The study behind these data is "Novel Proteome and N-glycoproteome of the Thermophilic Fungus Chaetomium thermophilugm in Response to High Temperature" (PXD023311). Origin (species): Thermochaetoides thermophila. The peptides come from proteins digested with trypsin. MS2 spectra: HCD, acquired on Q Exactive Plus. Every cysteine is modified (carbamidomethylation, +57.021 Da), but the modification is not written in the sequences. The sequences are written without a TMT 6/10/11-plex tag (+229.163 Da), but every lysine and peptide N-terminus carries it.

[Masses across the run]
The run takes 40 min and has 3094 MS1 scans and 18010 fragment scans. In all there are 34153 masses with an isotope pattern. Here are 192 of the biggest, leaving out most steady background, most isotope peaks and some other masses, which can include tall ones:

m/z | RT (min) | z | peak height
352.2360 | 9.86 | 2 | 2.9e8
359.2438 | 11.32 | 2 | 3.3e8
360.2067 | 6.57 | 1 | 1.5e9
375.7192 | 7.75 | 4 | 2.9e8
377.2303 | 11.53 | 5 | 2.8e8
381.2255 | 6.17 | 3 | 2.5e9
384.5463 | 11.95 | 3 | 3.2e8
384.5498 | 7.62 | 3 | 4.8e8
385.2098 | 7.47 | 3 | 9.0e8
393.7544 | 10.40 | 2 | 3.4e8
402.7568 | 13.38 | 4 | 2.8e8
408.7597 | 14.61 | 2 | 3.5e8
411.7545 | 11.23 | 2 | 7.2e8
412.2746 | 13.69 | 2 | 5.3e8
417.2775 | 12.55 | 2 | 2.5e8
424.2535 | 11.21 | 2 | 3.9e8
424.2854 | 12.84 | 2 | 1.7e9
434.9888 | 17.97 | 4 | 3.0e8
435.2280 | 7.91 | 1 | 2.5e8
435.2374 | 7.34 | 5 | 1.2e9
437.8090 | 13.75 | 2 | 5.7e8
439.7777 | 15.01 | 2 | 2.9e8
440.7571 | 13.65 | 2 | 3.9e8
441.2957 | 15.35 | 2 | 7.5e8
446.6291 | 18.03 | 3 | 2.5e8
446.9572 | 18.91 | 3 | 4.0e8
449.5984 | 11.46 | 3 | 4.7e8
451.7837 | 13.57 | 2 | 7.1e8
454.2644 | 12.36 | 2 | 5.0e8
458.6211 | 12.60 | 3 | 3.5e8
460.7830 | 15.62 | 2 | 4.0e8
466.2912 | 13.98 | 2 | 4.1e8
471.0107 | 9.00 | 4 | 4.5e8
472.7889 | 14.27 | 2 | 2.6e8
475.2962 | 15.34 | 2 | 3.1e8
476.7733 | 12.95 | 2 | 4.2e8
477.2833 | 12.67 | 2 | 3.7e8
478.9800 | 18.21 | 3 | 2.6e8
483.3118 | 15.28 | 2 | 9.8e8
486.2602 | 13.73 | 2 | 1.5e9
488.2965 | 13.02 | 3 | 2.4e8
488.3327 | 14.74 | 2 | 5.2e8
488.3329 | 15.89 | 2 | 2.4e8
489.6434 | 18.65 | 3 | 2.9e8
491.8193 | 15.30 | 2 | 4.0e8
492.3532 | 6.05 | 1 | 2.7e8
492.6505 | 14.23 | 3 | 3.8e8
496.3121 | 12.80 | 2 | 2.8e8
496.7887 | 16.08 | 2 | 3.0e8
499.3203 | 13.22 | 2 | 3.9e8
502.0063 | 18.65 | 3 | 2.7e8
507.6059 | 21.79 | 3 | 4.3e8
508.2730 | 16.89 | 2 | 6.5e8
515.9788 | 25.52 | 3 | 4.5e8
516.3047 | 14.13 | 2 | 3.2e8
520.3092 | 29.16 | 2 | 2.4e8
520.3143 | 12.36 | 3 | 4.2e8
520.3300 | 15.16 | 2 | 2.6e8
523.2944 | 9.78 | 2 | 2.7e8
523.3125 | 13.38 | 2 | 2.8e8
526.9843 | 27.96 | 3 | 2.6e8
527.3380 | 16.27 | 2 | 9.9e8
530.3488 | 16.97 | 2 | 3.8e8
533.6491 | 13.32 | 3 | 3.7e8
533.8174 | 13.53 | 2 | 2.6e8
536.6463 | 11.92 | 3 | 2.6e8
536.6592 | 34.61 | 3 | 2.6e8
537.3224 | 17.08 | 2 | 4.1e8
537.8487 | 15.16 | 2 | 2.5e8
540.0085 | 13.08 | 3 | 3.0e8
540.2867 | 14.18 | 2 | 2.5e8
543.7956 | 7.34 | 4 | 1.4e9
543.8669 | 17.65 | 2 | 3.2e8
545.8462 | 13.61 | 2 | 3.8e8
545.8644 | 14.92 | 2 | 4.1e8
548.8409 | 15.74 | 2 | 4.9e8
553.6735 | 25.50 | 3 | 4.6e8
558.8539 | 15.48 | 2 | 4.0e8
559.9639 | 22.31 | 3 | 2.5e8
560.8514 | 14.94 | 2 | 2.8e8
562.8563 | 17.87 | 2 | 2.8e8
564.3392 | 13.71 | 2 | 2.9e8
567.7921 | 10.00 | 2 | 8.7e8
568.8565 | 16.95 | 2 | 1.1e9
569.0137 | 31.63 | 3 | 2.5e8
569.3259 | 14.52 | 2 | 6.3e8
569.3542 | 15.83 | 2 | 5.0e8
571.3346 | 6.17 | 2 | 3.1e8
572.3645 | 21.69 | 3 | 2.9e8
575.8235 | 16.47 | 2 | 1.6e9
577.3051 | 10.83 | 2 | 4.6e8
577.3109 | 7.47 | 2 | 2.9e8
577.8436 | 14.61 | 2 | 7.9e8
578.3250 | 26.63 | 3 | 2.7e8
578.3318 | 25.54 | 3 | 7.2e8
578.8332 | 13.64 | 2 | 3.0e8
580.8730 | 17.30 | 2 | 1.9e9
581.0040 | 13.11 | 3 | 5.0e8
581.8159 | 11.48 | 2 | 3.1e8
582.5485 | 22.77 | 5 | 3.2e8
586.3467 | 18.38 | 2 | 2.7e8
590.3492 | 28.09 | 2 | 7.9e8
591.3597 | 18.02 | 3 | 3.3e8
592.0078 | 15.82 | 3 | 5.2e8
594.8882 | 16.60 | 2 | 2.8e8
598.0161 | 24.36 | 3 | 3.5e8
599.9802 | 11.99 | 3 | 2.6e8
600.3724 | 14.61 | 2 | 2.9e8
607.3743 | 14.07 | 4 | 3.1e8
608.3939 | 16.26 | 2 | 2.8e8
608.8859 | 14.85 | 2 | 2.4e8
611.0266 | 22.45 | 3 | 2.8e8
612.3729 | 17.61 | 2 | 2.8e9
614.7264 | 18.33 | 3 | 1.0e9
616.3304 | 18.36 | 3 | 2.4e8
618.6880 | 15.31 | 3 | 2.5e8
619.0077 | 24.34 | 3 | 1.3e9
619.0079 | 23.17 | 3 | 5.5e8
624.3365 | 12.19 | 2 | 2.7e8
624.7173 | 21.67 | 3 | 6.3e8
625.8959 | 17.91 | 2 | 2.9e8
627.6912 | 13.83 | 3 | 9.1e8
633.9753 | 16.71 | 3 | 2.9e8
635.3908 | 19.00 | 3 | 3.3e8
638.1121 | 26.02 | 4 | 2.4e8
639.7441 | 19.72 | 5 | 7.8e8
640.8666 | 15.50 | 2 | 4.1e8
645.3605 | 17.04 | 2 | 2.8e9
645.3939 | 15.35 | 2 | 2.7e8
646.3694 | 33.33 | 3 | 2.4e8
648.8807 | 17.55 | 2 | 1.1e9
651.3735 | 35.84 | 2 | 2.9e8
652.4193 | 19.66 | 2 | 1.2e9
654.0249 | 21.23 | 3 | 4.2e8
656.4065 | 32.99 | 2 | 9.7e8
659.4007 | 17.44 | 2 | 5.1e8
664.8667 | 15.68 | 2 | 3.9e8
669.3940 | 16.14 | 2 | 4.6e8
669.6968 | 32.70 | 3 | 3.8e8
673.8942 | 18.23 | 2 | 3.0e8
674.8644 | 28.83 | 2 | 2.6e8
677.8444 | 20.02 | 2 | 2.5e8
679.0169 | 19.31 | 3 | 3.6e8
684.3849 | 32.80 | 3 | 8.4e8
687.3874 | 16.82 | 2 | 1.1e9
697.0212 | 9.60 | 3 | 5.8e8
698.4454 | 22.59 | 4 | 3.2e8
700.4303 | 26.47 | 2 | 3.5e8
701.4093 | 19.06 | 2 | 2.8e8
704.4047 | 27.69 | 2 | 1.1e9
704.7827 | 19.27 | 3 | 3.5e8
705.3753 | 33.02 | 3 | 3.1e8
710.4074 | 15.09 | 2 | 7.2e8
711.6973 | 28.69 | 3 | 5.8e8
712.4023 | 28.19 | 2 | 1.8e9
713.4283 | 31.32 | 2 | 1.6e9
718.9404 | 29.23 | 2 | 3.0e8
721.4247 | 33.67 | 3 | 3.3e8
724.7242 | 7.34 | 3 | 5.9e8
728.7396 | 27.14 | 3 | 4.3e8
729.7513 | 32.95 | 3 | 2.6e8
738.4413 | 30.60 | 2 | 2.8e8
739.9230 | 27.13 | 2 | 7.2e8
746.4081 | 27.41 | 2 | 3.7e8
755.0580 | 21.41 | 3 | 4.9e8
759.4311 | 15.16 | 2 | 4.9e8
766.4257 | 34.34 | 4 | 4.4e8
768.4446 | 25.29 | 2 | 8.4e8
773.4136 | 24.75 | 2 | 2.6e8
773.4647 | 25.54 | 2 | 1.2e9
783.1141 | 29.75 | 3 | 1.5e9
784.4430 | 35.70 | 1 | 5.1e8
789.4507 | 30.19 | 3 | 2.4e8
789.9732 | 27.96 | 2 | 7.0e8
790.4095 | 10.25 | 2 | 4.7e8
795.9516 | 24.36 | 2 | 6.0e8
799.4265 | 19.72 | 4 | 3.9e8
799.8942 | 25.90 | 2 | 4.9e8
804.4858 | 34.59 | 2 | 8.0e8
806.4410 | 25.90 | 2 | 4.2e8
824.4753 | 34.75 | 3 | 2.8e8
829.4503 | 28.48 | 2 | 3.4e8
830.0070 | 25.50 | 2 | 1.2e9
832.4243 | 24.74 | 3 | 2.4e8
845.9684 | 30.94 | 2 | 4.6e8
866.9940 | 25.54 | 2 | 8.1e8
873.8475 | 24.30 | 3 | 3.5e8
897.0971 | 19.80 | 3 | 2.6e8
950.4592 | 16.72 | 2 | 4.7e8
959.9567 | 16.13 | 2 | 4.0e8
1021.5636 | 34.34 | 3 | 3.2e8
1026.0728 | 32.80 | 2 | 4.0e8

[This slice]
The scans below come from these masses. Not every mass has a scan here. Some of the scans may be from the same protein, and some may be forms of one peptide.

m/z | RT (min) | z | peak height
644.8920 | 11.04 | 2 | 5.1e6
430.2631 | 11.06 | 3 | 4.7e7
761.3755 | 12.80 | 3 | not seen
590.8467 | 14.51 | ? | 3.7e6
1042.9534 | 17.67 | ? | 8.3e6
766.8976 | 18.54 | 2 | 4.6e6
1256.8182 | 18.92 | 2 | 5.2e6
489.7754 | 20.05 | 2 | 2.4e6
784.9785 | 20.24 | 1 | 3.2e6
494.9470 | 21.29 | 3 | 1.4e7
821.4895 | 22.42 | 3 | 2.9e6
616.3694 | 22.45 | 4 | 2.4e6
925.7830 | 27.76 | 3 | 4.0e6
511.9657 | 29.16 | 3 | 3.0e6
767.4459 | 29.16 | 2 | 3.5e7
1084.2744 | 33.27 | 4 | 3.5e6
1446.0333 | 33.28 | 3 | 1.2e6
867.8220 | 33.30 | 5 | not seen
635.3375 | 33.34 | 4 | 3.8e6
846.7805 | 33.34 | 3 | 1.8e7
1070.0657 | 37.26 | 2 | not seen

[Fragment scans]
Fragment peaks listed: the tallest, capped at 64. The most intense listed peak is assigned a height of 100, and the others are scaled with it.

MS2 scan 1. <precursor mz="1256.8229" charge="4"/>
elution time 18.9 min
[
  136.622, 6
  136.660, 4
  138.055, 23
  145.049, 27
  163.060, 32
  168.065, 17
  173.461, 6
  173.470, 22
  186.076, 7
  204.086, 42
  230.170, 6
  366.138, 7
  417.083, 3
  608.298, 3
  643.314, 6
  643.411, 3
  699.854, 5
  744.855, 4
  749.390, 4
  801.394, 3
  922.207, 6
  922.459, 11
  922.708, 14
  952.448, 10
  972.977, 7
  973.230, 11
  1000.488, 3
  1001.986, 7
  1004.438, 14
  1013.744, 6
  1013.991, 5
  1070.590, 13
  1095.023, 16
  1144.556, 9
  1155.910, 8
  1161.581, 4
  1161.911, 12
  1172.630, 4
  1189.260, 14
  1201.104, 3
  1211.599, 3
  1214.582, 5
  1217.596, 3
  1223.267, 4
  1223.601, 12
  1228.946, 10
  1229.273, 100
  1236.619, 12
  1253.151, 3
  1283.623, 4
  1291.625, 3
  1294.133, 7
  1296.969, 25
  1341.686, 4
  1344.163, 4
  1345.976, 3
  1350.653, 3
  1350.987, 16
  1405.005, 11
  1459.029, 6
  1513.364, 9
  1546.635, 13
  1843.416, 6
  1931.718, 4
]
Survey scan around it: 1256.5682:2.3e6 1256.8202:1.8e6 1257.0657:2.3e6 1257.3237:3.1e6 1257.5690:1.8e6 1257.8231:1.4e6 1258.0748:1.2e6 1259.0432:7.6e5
What it could be:
  TN(+1540.53)NTHVDAIVWVKPGGESDGQCGMAGAPR as its M+1 isotope	90%
Peak assignments: 138.06 oxonium HexNAc fragment; 168.07 oxonium HexNAc-2H2O; 186.08 oxonium HexNAc-H2O; 204.09 oxonium HexNAc; 230.17 intact tag; 366.14 oxonium HexHexNAc; 643.41 internal WVK; 922.21 Y1^4; 922.46 Y1^4 13C; 922.71 Y1^4 13C2; 952.45 y17^2; 972.98 Y2^4; 973.23 Y2^4 13C; 1001.99 y18^2; 1004.44 y10; 1095.02 y19^2; 1144.56 y20^2; 1161.58 Y0^3; 1161.91 Y0^3 13C; 1201.10 y21^2; 1229.27 Y1^3; 1236.62 y22^2; 1294.13 y23^2; 1296.97 Y2^3; 1350.99 Y3^3; 1405.01 Y4^3; 1459.03 Y5^3; 1546.64 y16; 1843.42 Y1^2

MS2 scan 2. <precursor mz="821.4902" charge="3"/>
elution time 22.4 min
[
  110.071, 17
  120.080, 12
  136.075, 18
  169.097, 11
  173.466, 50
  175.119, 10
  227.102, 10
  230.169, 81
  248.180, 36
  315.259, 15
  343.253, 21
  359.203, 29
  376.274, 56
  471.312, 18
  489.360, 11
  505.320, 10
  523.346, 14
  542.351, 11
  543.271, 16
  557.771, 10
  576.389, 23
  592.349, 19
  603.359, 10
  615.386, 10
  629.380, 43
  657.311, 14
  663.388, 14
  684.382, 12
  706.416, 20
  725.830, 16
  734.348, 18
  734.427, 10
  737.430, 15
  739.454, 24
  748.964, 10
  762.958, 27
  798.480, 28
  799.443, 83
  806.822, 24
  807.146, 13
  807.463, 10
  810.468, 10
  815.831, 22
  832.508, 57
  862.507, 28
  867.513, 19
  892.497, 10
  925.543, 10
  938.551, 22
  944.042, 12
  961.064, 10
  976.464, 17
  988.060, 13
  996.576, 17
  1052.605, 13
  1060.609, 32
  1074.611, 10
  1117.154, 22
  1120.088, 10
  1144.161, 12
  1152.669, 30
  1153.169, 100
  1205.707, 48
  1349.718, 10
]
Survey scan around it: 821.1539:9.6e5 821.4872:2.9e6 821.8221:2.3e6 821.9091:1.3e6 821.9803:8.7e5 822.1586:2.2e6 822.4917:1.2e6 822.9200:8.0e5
What it could be:
  IQAAADKTPGLAQYSIK	99%
Peak assignments: 136.08 imm(Y); 230.17 intact tag; 315.26 a1; 343.25 b1; 376.27 y1; 471.31 b2; 489.36 y2; 542.35 b3; 576.39 y3; 603.36 y9^2; 629.38 b8^2; 706.42 b10^2; 739.45 y4; 762.96 b11^2; 798.48 b12^2; 799.44 b6; 832.51 y11^2; 862.51 b13^2; 867.51 y5; 925.54 y13^2; 938.55 y6; 944.04 b14^2; 961.06 y14^2; 988.06 y15-NH3^2; 996.58 y15^2; 1060.61 y16^2; 1205.71 y9

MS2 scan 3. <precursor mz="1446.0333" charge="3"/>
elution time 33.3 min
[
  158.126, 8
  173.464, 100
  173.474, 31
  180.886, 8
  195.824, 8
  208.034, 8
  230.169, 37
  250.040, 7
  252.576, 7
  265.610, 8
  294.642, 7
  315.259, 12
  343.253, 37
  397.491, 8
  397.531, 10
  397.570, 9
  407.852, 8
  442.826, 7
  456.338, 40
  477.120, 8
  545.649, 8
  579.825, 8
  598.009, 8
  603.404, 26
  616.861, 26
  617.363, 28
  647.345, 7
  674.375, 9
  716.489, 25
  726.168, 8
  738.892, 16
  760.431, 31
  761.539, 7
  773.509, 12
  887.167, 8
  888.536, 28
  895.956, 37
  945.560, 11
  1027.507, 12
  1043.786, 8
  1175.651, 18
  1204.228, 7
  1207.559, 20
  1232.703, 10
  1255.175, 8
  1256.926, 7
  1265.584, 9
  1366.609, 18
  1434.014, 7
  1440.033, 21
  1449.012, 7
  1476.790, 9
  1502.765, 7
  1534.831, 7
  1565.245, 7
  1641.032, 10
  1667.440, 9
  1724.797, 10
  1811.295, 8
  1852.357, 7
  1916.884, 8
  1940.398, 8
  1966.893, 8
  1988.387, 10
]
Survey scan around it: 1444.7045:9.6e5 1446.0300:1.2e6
What it could be:
  IIFLGDGTEVLTDSDDTEMFDNAEEDKDLASQVSR as its M+2 isotope	80%
  IIFLGDGTEVLTDSDDTEMFDN(+0.98)AEEDKDLASQVSR as its M+1 isotope	10%
Deamidation and a 13C precursor both add about 1 Da.
Peak assignments under the best match: 230.17 intact tag; 315.26 a1; 343.25 b1; 456.34 b2; 603.40 b3; 616.86 y9^2; 617.36 y9^2 13C; 647.35 y6; 674.38 y10^2; 716.49 b4; 738.89 y11^2; 760.43 y7; 773.51 b5; 888.54 b6; 895.96 y14^2; 945.56 b7; 1175.65 b9; 1207.56 y19^2; 1232.70 y9; 1476.79 y11

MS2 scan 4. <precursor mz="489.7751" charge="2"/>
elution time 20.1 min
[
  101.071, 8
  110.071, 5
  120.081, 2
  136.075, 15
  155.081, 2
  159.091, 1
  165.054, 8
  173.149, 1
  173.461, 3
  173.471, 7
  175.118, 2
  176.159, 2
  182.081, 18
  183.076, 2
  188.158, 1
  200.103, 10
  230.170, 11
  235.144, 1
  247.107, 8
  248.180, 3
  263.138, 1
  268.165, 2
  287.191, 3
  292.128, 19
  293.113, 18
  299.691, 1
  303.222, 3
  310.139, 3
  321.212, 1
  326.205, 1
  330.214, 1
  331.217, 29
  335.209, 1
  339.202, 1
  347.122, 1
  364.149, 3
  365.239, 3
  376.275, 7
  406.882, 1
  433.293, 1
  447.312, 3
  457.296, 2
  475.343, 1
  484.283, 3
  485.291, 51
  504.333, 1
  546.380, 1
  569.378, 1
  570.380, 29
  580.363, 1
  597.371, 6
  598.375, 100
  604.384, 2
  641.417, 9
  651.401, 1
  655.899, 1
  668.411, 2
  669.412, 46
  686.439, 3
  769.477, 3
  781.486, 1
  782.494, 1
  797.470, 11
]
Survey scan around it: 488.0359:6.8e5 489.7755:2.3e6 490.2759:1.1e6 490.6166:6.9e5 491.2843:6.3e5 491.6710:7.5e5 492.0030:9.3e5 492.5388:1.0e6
What it could be:
  TPGLAQY	98%
Peak assignments: 101.07 imm(Q); 136.08 imm(Y); 155.08 internal PG; 182.08 y1; 200.10 internal AQ; 230.17 intact tag; 268.17 internal PGL; 292.13 y2-H2O; 293.11 y2-NH3; 303.22 a1; 310.14 y2; 331.22 b1; 339.20 internal PGLA; 364.15 y3-NH3; 457.30 a3; 485.29 b3; 570.38 a4; 580.36 b4-H2O; 598.38 b4; 641.42 a5; 651.40 b5-H2O; 669.41 b5; 769.48 a6; 797.47 b6

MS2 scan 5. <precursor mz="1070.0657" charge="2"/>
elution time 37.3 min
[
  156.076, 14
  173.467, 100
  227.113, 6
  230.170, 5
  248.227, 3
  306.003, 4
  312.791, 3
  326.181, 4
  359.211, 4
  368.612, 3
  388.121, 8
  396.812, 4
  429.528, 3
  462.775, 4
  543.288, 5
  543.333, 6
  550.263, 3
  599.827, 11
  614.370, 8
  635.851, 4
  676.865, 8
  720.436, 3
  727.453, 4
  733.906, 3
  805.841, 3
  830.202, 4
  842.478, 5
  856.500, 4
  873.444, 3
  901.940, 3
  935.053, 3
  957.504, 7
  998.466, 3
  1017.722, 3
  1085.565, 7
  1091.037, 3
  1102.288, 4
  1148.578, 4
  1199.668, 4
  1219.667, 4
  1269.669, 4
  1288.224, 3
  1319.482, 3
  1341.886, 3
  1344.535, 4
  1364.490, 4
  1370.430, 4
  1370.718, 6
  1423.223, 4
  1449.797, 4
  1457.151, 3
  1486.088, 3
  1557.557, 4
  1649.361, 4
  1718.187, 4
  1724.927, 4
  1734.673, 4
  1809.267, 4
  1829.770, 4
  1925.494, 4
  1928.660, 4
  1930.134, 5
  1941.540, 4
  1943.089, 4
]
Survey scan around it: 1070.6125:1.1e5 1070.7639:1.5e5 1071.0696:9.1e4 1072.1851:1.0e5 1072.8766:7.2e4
What it could be:
  EIAALDDQLATLMQAVAH	99%
Peak assignments: 156.08 y1; 227.11 y2; 230.17 intact tag; 326.18 y3; 359.21 b1; 543.33 b3; 614.37 b4; 727.45 b5; 842.48 b6; 957.50 b7; 1085.57 b8; 1370.72 b11

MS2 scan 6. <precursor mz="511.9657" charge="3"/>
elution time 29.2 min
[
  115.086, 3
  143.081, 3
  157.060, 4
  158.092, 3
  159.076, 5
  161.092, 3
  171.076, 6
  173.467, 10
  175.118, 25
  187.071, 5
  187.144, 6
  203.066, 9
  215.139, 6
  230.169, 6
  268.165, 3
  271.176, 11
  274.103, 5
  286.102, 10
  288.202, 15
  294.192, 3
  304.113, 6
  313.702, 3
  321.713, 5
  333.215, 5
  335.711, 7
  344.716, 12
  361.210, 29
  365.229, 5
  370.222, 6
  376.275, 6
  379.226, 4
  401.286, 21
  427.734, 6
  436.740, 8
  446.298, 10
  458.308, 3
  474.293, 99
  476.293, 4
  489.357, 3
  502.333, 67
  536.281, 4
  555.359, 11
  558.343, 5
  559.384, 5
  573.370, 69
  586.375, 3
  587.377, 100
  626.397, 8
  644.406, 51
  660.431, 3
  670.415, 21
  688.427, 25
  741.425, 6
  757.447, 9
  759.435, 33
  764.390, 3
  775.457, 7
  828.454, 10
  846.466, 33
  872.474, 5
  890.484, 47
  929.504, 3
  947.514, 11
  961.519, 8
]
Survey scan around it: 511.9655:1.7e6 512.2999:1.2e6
What it could be:
  MILTSDAATILR	99%
Peak assignments: 115.09 internal AA-CO; 143.08 internal AA; 158.09 y1-NH3; 159.08 internal DA-CO; 175.12 y1; 187.07 internal DA; 187.14 internal LT-CO; 203.07 internal SD; 215.14 internal LT; 230.17 intact tag; 271.18 y2-NH3; 274.10 internal SDA; 286.10 internal TSD-H2O; 288.20 y2; 304.11 internal TSD; 313.70 y6-H2O^2; 333.22 a1; 361.21 b1; 401.29 y3; 446.30 a2; 474.29 b2; 502.33 y4; 555.36 y5-H2O; 559.38 a3; 573.37 y5; 587.38 b3; 626.40 y6-H2O; 644.41 y6; 660.43 a4; 670.42 b4-H2O; 688.43 b4; 741.43 y7-H2O; 757.45 b5-H2O; 759.44 y7; 775.46 b5; 828.45 y8-H2O; 846.47 y8; 872.47 b6-H2O; 890.48 b6; 929.50 y9-H2O; 947.51 y9; 961.52 b7

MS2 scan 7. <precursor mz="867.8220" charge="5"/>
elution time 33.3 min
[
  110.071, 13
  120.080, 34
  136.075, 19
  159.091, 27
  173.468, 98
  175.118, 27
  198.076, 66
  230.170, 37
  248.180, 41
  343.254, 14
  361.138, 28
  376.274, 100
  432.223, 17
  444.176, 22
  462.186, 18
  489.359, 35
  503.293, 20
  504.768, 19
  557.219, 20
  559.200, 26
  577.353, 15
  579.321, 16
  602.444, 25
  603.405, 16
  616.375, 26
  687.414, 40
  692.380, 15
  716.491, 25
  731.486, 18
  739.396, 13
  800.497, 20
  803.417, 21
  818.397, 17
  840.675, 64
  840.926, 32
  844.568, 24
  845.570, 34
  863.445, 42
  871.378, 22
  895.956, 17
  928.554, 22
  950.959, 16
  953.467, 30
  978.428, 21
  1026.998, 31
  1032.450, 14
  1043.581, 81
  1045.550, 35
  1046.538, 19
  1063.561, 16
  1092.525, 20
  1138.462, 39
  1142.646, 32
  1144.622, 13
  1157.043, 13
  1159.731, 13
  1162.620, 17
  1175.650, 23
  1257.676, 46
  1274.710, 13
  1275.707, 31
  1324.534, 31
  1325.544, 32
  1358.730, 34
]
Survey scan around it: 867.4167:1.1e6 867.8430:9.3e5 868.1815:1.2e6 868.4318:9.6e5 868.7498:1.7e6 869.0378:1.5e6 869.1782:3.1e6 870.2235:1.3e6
What it could be:
  IIFLGDGTEVLTDSDDTEMFDNAEEDKDLASQVSR as its M+1 isotope	90%
Peak assignments: 120.08 imm(F); 175.12 y1; 230.17 intact tag; 343.25 b1; 603.41 b3; 716.49 b4; 803.42 y12^2; 895.96 y14^2; 953.47 y15^2; 1027.00 y16^2; 1092.53 y17^2; 1157.04 y18^2; 1175.65 b9; 1274.71 b10; 1275.71 b10 13C

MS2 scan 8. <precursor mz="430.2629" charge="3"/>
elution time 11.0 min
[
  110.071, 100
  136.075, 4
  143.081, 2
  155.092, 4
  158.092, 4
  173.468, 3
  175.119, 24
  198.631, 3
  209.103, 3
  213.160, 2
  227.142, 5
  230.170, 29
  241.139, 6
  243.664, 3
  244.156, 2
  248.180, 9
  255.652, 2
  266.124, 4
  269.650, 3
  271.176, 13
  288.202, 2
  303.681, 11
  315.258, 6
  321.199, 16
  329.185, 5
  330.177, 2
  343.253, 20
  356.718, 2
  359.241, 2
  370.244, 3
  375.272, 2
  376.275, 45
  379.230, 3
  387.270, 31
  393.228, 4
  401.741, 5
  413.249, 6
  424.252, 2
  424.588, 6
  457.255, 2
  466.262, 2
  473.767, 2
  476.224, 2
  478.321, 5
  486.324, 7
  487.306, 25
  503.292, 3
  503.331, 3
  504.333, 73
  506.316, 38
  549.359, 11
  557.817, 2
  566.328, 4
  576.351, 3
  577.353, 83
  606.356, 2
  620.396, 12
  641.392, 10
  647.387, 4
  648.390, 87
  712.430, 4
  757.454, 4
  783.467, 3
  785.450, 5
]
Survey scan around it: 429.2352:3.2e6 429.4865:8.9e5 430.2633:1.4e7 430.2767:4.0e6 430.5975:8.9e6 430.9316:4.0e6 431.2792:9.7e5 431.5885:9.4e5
What it could be:
  LYAAHQK	99%
Peak assignments: 110.07 imm(H); 136.08 imm(Y); 143.08 internal AA; 209.10 internal AH; 230.17 intact tag; 244.16 y2-NH3^2; 266.12 internal HQ; 315.26 a1; 321.20 y3^2; 343.25 b1; 356.72 y4^2; 376.28 y1; 393.23 b5^2; 424.59 parent-NH3^3; 457.26 b6^2; 473.77 y6^2; 478.32 a2; 486.32 y2-H2O; 487.31 y2-NH3; 504.33 y2; 506.32 b2; 549.36 a3; 577.35 b3; 620.40 a4; 641.39 y3; 648.39 b4; 712.43 y4; 757.45 a5; 783.47 y5; 785.45 b5

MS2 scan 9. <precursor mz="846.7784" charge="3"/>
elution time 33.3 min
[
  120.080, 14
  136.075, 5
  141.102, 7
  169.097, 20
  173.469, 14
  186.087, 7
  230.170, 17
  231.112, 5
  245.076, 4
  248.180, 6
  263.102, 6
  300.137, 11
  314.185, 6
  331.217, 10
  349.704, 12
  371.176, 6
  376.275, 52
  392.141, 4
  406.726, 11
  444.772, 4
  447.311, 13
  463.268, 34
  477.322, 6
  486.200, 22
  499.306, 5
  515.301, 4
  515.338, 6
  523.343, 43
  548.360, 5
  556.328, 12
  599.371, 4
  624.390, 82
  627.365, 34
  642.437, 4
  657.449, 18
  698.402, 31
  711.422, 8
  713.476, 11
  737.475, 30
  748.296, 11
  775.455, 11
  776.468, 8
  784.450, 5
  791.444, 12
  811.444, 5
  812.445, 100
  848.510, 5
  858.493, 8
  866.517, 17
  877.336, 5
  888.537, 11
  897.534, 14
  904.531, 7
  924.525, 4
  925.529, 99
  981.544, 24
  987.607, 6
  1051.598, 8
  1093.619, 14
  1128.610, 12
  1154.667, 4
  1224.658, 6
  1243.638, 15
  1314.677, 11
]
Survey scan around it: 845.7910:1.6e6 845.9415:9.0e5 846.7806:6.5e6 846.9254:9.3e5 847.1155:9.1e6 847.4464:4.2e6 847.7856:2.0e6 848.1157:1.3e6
What it could be:
  TPAGAANLPAMADFDEITFK	99%
Peak assignments: 120.08 imm(F); 141.10 internal PA-CO; 169.10 internal PA; 186.09 internal AN; 230.17 intact tag; 245.08 internal DE; 263.10 internal DF; 300.14 internal PAM; 331.22 b1; 371.18 internal PAMA; 376.28 y1; 392.14 internal FDE; 486.20 internal PAMAD; 499.31 b3; 523.34 y2; 556.33 b4; 599.37 a5; 624.39 y3; 627.37 b5; 698.40 b6; 737.48 y4; 784.45 a7; 812.45 b7; 848.51 y5-H2O; 866.52 y5; 897.53 a8; 925.53 b8; 981.54 y6; 1093.62 b10; 1128.61 y7; 1224.66 b11; 1243.64 y8; 1314.68 y9

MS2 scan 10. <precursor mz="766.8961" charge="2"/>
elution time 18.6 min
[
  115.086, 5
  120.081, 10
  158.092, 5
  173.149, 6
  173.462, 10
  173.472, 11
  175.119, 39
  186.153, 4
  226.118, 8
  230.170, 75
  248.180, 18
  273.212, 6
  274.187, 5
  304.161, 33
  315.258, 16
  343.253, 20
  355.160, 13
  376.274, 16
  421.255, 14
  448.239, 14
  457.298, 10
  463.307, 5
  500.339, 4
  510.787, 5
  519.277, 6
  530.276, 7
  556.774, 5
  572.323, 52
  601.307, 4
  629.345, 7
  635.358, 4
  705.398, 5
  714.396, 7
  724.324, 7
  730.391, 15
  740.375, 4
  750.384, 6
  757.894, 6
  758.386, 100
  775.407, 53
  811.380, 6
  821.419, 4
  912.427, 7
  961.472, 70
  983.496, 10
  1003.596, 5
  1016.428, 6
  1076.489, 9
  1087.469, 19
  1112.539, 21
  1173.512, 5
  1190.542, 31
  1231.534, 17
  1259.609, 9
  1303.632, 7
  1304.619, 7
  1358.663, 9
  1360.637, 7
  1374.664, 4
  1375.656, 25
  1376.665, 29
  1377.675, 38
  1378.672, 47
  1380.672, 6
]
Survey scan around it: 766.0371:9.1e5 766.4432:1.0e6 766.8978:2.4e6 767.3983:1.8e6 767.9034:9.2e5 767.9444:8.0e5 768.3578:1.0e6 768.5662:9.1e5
What it could be:
  INDGEPQEFVR	99%
Peak assignments: 120.08 imm(F); 158.09 y1-NH3; 175.12 y1; 226.12 internal PQ; 230.17 intact tag; 274.19 y2; 315.26 a1; 343.25 b1; 355.16 internal EPQ; 421.26 y3; 457.30 b2; 572.32 b3; 629.35 b4; 730.39 a5; 740.38 b5-H2O; 757.89 parent-H2O^2; 758.39 b5; 775.41 y6; 961.47 y8; 983.50 b7; 1076.49 y9; 1112.54 b8; 1173.51 y10-NH3; 1190.54 y10; 1259.61 b9

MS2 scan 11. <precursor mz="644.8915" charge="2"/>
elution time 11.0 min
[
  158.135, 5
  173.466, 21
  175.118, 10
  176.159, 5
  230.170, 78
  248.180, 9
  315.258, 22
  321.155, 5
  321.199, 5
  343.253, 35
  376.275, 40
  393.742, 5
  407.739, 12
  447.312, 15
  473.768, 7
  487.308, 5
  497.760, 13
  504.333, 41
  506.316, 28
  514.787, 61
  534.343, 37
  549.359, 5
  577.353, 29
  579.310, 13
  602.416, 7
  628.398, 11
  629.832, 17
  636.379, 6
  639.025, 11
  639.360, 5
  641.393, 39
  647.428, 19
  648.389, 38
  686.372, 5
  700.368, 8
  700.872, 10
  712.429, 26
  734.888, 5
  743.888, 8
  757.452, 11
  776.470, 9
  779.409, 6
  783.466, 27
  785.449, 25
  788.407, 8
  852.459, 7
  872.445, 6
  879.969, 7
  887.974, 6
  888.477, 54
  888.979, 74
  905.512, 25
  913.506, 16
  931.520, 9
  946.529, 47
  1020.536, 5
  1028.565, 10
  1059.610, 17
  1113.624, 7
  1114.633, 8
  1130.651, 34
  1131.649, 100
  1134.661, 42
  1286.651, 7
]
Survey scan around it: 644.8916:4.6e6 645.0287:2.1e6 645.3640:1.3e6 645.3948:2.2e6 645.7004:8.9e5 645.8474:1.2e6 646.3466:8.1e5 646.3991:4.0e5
The same neutral mass as scan 8, at another charge and at about the same time. Shared peaks include scan 8's b4, b5, y1, y2, y3, y4, y5 and y6^2.
What it could be:
  LYAAHQK	99%
Peak assignments: 230.17 intact tag; 315.26 a1; 343.25 b1; 376.28 y1; 473.77 y6^2; 487.31 y2-NH3; 504.33 y2; 506.32 b2; 549.36 a3; 577.35 b3; 636.38 parent-NH3^2; 641.39 y3; 648.39 b4; 712.43 y4; 757.45 a5; 783.47 y5; 785.45 b5; 913.51 b6; 946.53 y6

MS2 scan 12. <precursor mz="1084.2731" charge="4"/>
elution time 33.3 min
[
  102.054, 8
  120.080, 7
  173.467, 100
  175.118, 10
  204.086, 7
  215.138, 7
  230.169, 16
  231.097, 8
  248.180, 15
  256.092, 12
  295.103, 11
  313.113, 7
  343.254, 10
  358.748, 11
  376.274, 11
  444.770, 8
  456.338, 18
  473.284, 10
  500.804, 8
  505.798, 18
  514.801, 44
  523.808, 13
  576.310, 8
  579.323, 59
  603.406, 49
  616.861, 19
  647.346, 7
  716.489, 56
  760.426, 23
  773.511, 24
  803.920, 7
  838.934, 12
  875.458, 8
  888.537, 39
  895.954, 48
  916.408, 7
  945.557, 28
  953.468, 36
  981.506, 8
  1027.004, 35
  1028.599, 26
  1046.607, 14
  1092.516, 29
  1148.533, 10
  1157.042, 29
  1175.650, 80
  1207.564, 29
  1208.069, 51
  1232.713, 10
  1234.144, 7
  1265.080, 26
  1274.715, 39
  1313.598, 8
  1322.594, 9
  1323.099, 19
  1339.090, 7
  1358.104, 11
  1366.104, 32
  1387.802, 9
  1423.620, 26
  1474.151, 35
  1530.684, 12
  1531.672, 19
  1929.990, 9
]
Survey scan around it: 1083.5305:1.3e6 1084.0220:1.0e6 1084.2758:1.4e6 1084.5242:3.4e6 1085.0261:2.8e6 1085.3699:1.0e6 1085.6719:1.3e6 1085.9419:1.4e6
What it could be:
  IIFLGDGTEVLTDSDDTEMFDNAEEDKDLASQVSR	99%
Peak assignments: 102.05 imm(E); 120.08 imm(F); 175.12 y1; 215.14 internal LT; 230.17 intact tag; 231.10 internal TE; 343.25 b1; 456.34 b2; 576.31 y5; 603.41 b3; 616.86 y9^2; 647.35 y6; 716.49 b4; 760.43 y7; 773.51 b5; 838.93 y13^2; 875.46 y8; 888.54 b6; 895.95 y14^2; 945.56 b7; 953.47 y15^2; 1027.00 y16^2; 1028.60 b8-H2O; 1046.61 b8; 1092.52 y17^2; 1148.53 y18-NH3^2; 1157.04 y18^2; 1175.65 b9; 1207.56 y19^2; 1208.07 y19^2 13C; 1232.71 y9; 1265.08 y20^2; 1274.72 b10; 1313.60 y21-H2O^2; 1322.59 y21^2; 1323.10 y21^2 13C; 1366.10 y22^2; 1387.80 b11; 1423.62 y23^2; 1474.15 y24^2; 1530.68 y25^2

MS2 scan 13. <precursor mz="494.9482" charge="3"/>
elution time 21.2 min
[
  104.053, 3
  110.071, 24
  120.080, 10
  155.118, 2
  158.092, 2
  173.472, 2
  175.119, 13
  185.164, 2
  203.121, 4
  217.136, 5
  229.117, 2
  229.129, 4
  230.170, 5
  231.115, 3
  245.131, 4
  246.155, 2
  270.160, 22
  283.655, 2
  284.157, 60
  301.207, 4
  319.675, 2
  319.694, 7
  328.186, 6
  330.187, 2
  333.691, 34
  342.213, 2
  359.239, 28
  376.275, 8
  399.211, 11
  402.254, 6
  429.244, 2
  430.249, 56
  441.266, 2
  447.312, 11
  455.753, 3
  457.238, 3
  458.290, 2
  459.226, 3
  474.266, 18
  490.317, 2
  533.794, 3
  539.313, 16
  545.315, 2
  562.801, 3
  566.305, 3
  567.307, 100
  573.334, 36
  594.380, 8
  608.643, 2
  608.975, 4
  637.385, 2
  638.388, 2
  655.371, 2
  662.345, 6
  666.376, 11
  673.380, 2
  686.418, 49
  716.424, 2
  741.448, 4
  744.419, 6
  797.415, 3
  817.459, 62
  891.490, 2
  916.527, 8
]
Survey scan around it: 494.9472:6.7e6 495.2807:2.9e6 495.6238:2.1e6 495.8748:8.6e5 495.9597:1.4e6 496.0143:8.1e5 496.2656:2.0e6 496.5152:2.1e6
What it could be:
  AEHVMLVDLAR	99%
Peak assignments: 104.05 imm(M); 110.07 imm(H); 158.09 y1-NH3; 175.12 y1; 203.12 internal VM-CO; 217.14 internal ML-CO; 229.12 internal DL; 229.13 y2-NH3; 230.17 intact tag; 231.12 internal VM; 245.13 internal ML; 246.16 y2; 284.16 b3^2; 301.21 b1; 328.19 internal LVD; 333.69 b4^2; 342.21 y3-NH3; 359.24 y3; 399.21 b5^2; 402.25 a2; 430.25 b2; 441.27 internal LVDL; 455.75 b6^2; 457.24 y4-NH3; 459.23 internal MLVD; 474.27 y4; 539.31 a3; 562.80 b8^2; 567.31 b3; 573.33 y5; 666.38 b4; 686.42 y6; 797.42 b5; 817.46 y7; 916.53 y8

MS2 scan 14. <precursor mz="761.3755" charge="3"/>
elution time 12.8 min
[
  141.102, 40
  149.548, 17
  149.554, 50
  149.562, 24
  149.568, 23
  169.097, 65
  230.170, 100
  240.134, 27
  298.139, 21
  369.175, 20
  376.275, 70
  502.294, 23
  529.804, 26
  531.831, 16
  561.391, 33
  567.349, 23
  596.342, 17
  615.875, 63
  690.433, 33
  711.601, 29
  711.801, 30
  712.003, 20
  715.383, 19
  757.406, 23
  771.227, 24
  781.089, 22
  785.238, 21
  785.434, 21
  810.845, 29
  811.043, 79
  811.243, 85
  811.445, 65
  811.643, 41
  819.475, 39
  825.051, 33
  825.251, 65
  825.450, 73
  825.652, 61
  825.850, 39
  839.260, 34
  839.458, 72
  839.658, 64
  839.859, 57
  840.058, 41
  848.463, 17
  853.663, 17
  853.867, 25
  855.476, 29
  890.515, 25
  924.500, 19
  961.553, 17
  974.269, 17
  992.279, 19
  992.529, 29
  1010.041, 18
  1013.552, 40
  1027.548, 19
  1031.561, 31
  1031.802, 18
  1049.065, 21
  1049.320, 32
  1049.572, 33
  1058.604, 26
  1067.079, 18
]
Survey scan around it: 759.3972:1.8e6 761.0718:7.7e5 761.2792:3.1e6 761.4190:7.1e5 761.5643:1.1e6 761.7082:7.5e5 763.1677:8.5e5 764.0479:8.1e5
What it could be: not identified

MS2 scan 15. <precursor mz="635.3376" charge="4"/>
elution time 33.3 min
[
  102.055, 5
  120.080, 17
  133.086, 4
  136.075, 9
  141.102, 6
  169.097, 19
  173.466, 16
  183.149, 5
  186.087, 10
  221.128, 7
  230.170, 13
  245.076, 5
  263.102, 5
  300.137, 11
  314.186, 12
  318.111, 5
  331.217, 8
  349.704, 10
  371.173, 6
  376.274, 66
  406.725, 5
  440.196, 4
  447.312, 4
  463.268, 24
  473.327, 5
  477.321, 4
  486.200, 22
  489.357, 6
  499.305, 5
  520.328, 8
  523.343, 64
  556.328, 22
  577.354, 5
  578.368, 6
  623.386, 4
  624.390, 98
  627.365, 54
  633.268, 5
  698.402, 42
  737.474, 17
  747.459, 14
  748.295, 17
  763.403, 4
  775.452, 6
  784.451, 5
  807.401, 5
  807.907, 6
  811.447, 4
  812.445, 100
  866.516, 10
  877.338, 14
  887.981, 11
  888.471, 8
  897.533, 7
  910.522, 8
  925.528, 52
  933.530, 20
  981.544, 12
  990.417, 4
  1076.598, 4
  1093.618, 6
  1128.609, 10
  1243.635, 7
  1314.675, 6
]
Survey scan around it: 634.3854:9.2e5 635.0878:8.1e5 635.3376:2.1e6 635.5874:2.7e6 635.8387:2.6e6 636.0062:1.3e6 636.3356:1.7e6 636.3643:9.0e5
The same neutral mass as scan 9, at another charge and at about the same time. Recurring here: scan 9's y2, y3, y4, y5, y6, y7, y8 and y9.
What it could be:
  TPAGAANLPAMADFDEITFK	99%
Peak assignments: 102.06 imm(E); 120.08 imm(F); 141.10 internal PA-CO; 169.10 internal PA; 186.09 internal AN; 230.17 intact tag; 245.08 internal DE; 263.10 internal DF; 300.14 internal PAM; 318.11 internal MAD; 331.22 b1; 371.17 internal PAMA; 376.27 y1; 486.20 internal PAMAD; 499.31 b3; 523.34 y2; 556.33 b4; 624.39 y3; 627.37 b5; 633.27 internal PAMADF; 698.40 b6; 737.47 y4; 784.45 a7; 807.40 y12^2; 807.91 y12^2 13C; 812.45 b7; 866.52 y5; 897.53 a8; 925.53 b8; 981.54 y6; 1076.60 b10-NH3; 1093.62 b10; 1128.61 y7; 1243.64 y8; 1314.68 y9

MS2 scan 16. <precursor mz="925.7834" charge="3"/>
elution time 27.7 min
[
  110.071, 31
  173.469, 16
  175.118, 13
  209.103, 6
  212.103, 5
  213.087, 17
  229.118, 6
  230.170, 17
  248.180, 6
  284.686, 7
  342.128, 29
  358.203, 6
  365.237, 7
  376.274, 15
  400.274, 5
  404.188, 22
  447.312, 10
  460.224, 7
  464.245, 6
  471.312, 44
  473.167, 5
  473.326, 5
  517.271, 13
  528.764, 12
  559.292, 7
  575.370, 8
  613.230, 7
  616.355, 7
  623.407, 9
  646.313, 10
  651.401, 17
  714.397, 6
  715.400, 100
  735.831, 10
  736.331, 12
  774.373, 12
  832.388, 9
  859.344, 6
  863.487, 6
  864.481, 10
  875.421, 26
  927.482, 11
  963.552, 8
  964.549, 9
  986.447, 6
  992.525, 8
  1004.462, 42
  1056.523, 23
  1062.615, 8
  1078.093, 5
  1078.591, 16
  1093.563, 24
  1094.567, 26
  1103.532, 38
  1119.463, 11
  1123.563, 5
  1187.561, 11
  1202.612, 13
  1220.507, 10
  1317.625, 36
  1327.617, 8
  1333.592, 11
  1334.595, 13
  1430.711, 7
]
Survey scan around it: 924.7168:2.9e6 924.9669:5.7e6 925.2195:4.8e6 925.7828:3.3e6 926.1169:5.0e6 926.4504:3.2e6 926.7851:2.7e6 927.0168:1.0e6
What it could be:
  LGAPM(+15.99)PDEMGTIDVVETQEIGGDR	99%
Peak assignments: 175.12 y1; 213.09 internal PD; 229.12 internal ID; 230.17 intact tag; 342.13 internal PDE; 400.27 b2; 404.19 y4; 471.31 b3; 473.17 internal PDEM; 517.27 y5; 646.31 y6; 651.40 b5-CH4SO; 715.40 b5; 774.37 y7; 875.42 y8; 927.48 b7; 986.45 y9-H2O; 992.53 b8-CH4SO; 1004.46 y9; 1056.52 b8; 1103.53 y10; 1123.56 b9-CH4SO; 1187.56 b9; 1317.63 y12; 1327.62 b11-H2O; 1430.71 y13

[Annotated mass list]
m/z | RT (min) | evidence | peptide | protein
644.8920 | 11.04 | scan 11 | LYAAHQK | T-complex protein 1 subunit theta-like protein (G0S6B5)
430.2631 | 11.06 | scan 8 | LYAAHQK | T-complex protein 1 subunit theta-like protein (G0S6B5)
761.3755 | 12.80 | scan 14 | no label | -
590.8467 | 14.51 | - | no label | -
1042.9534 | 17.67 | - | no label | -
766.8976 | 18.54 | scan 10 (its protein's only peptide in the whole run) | INDGEPQEFVR | DNA-directed RNA polymerase subunit beta (G0SBR6) (rests on one peptide)
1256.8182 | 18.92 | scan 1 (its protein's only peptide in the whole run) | TN(+1540.53)NTHVDAIVWVKPGGESDGQCGMAGAPR as its M+1 isotope | Glucanase (G0SAE6) (rests on one peptide)
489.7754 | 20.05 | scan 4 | TPGLAQY | T-complex protein 1 subunit theta-like protein (G0S6B5)
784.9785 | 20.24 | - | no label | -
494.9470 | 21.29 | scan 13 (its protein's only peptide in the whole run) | AEHVMLVDLAR | Anthranilate synthase component I-like protein (G0S9D5) (rests on one peptide)
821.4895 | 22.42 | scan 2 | IQAAADKTPGLAQYSIK | T-complex protein 1 subunit theta-like protein (G0S6B5)
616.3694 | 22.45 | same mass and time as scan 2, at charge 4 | IQAAADKTPGLAQYSIK | T-complex protein 1 subunit theta-like protein (G0S6B5)
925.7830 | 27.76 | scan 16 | LGAPM(+15.99)PDEMGTIDVVETQEIGGDR | T-complex protein 1 subunit theta-like protein (G0S6B5)
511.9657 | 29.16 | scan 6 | MILTSDAATILR | T-complex protein 1 subunit theta-like protein (G0S6B5)
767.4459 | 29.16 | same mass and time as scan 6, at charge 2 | MILTSDAATILR | T-complex protein 1 subunit theta-like protein (G0S6B5)
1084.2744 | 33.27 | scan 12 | IIFLGDGTEVLTDSDDTEMFDNAEEDKDLASQVSR | Protein phosphatase 2C homolog 2 (G0SD91)
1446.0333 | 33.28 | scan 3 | IIFLGDGTEVLTDSDDTEMFDNAEEDKDLASQVSR as its M+2 isotope (uncertain) | Protein phosphatase 2C homolog 2 (G0SD91)
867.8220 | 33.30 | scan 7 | IIFLGDGTEVLTDSDDTEMFDNAEEDKDLASQVSR as its M+1 isotope | Protein phosphatase 2C homolog 2 (G0SD91)
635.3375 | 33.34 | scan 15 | TPAGAANLPAMADFDEITFK | DM2 domain-containing protein (G0RYN3)
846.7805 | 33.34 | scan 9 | TPAGAANLPAMADFDEITFK | DM2 domain-containing protein (G0RYN3)
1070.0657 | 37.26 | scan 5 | EIAALDDQLATLMQAVAH | DM2 domain-containing protein (G0RYN3)

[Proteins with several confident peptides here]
- Scans 2, 4, 6, 8, 11 and 16: 5 peptides of T-complex protein 1 subunit theta-like protein (CTHT_0026160, G0S6B5, Chaetomium thermophilum). These scans cover residues 62-73, 336-359, 423-439 and 467-473 of its 547 residues.
- Scans 5, 9 and 15: 2 peptides of DM2 domain-containing protein (CTHT_0007300, G0RYN3, Chaetomium thermophilum). These scans cover residues 256-275 and 428-445 of its 539 residues.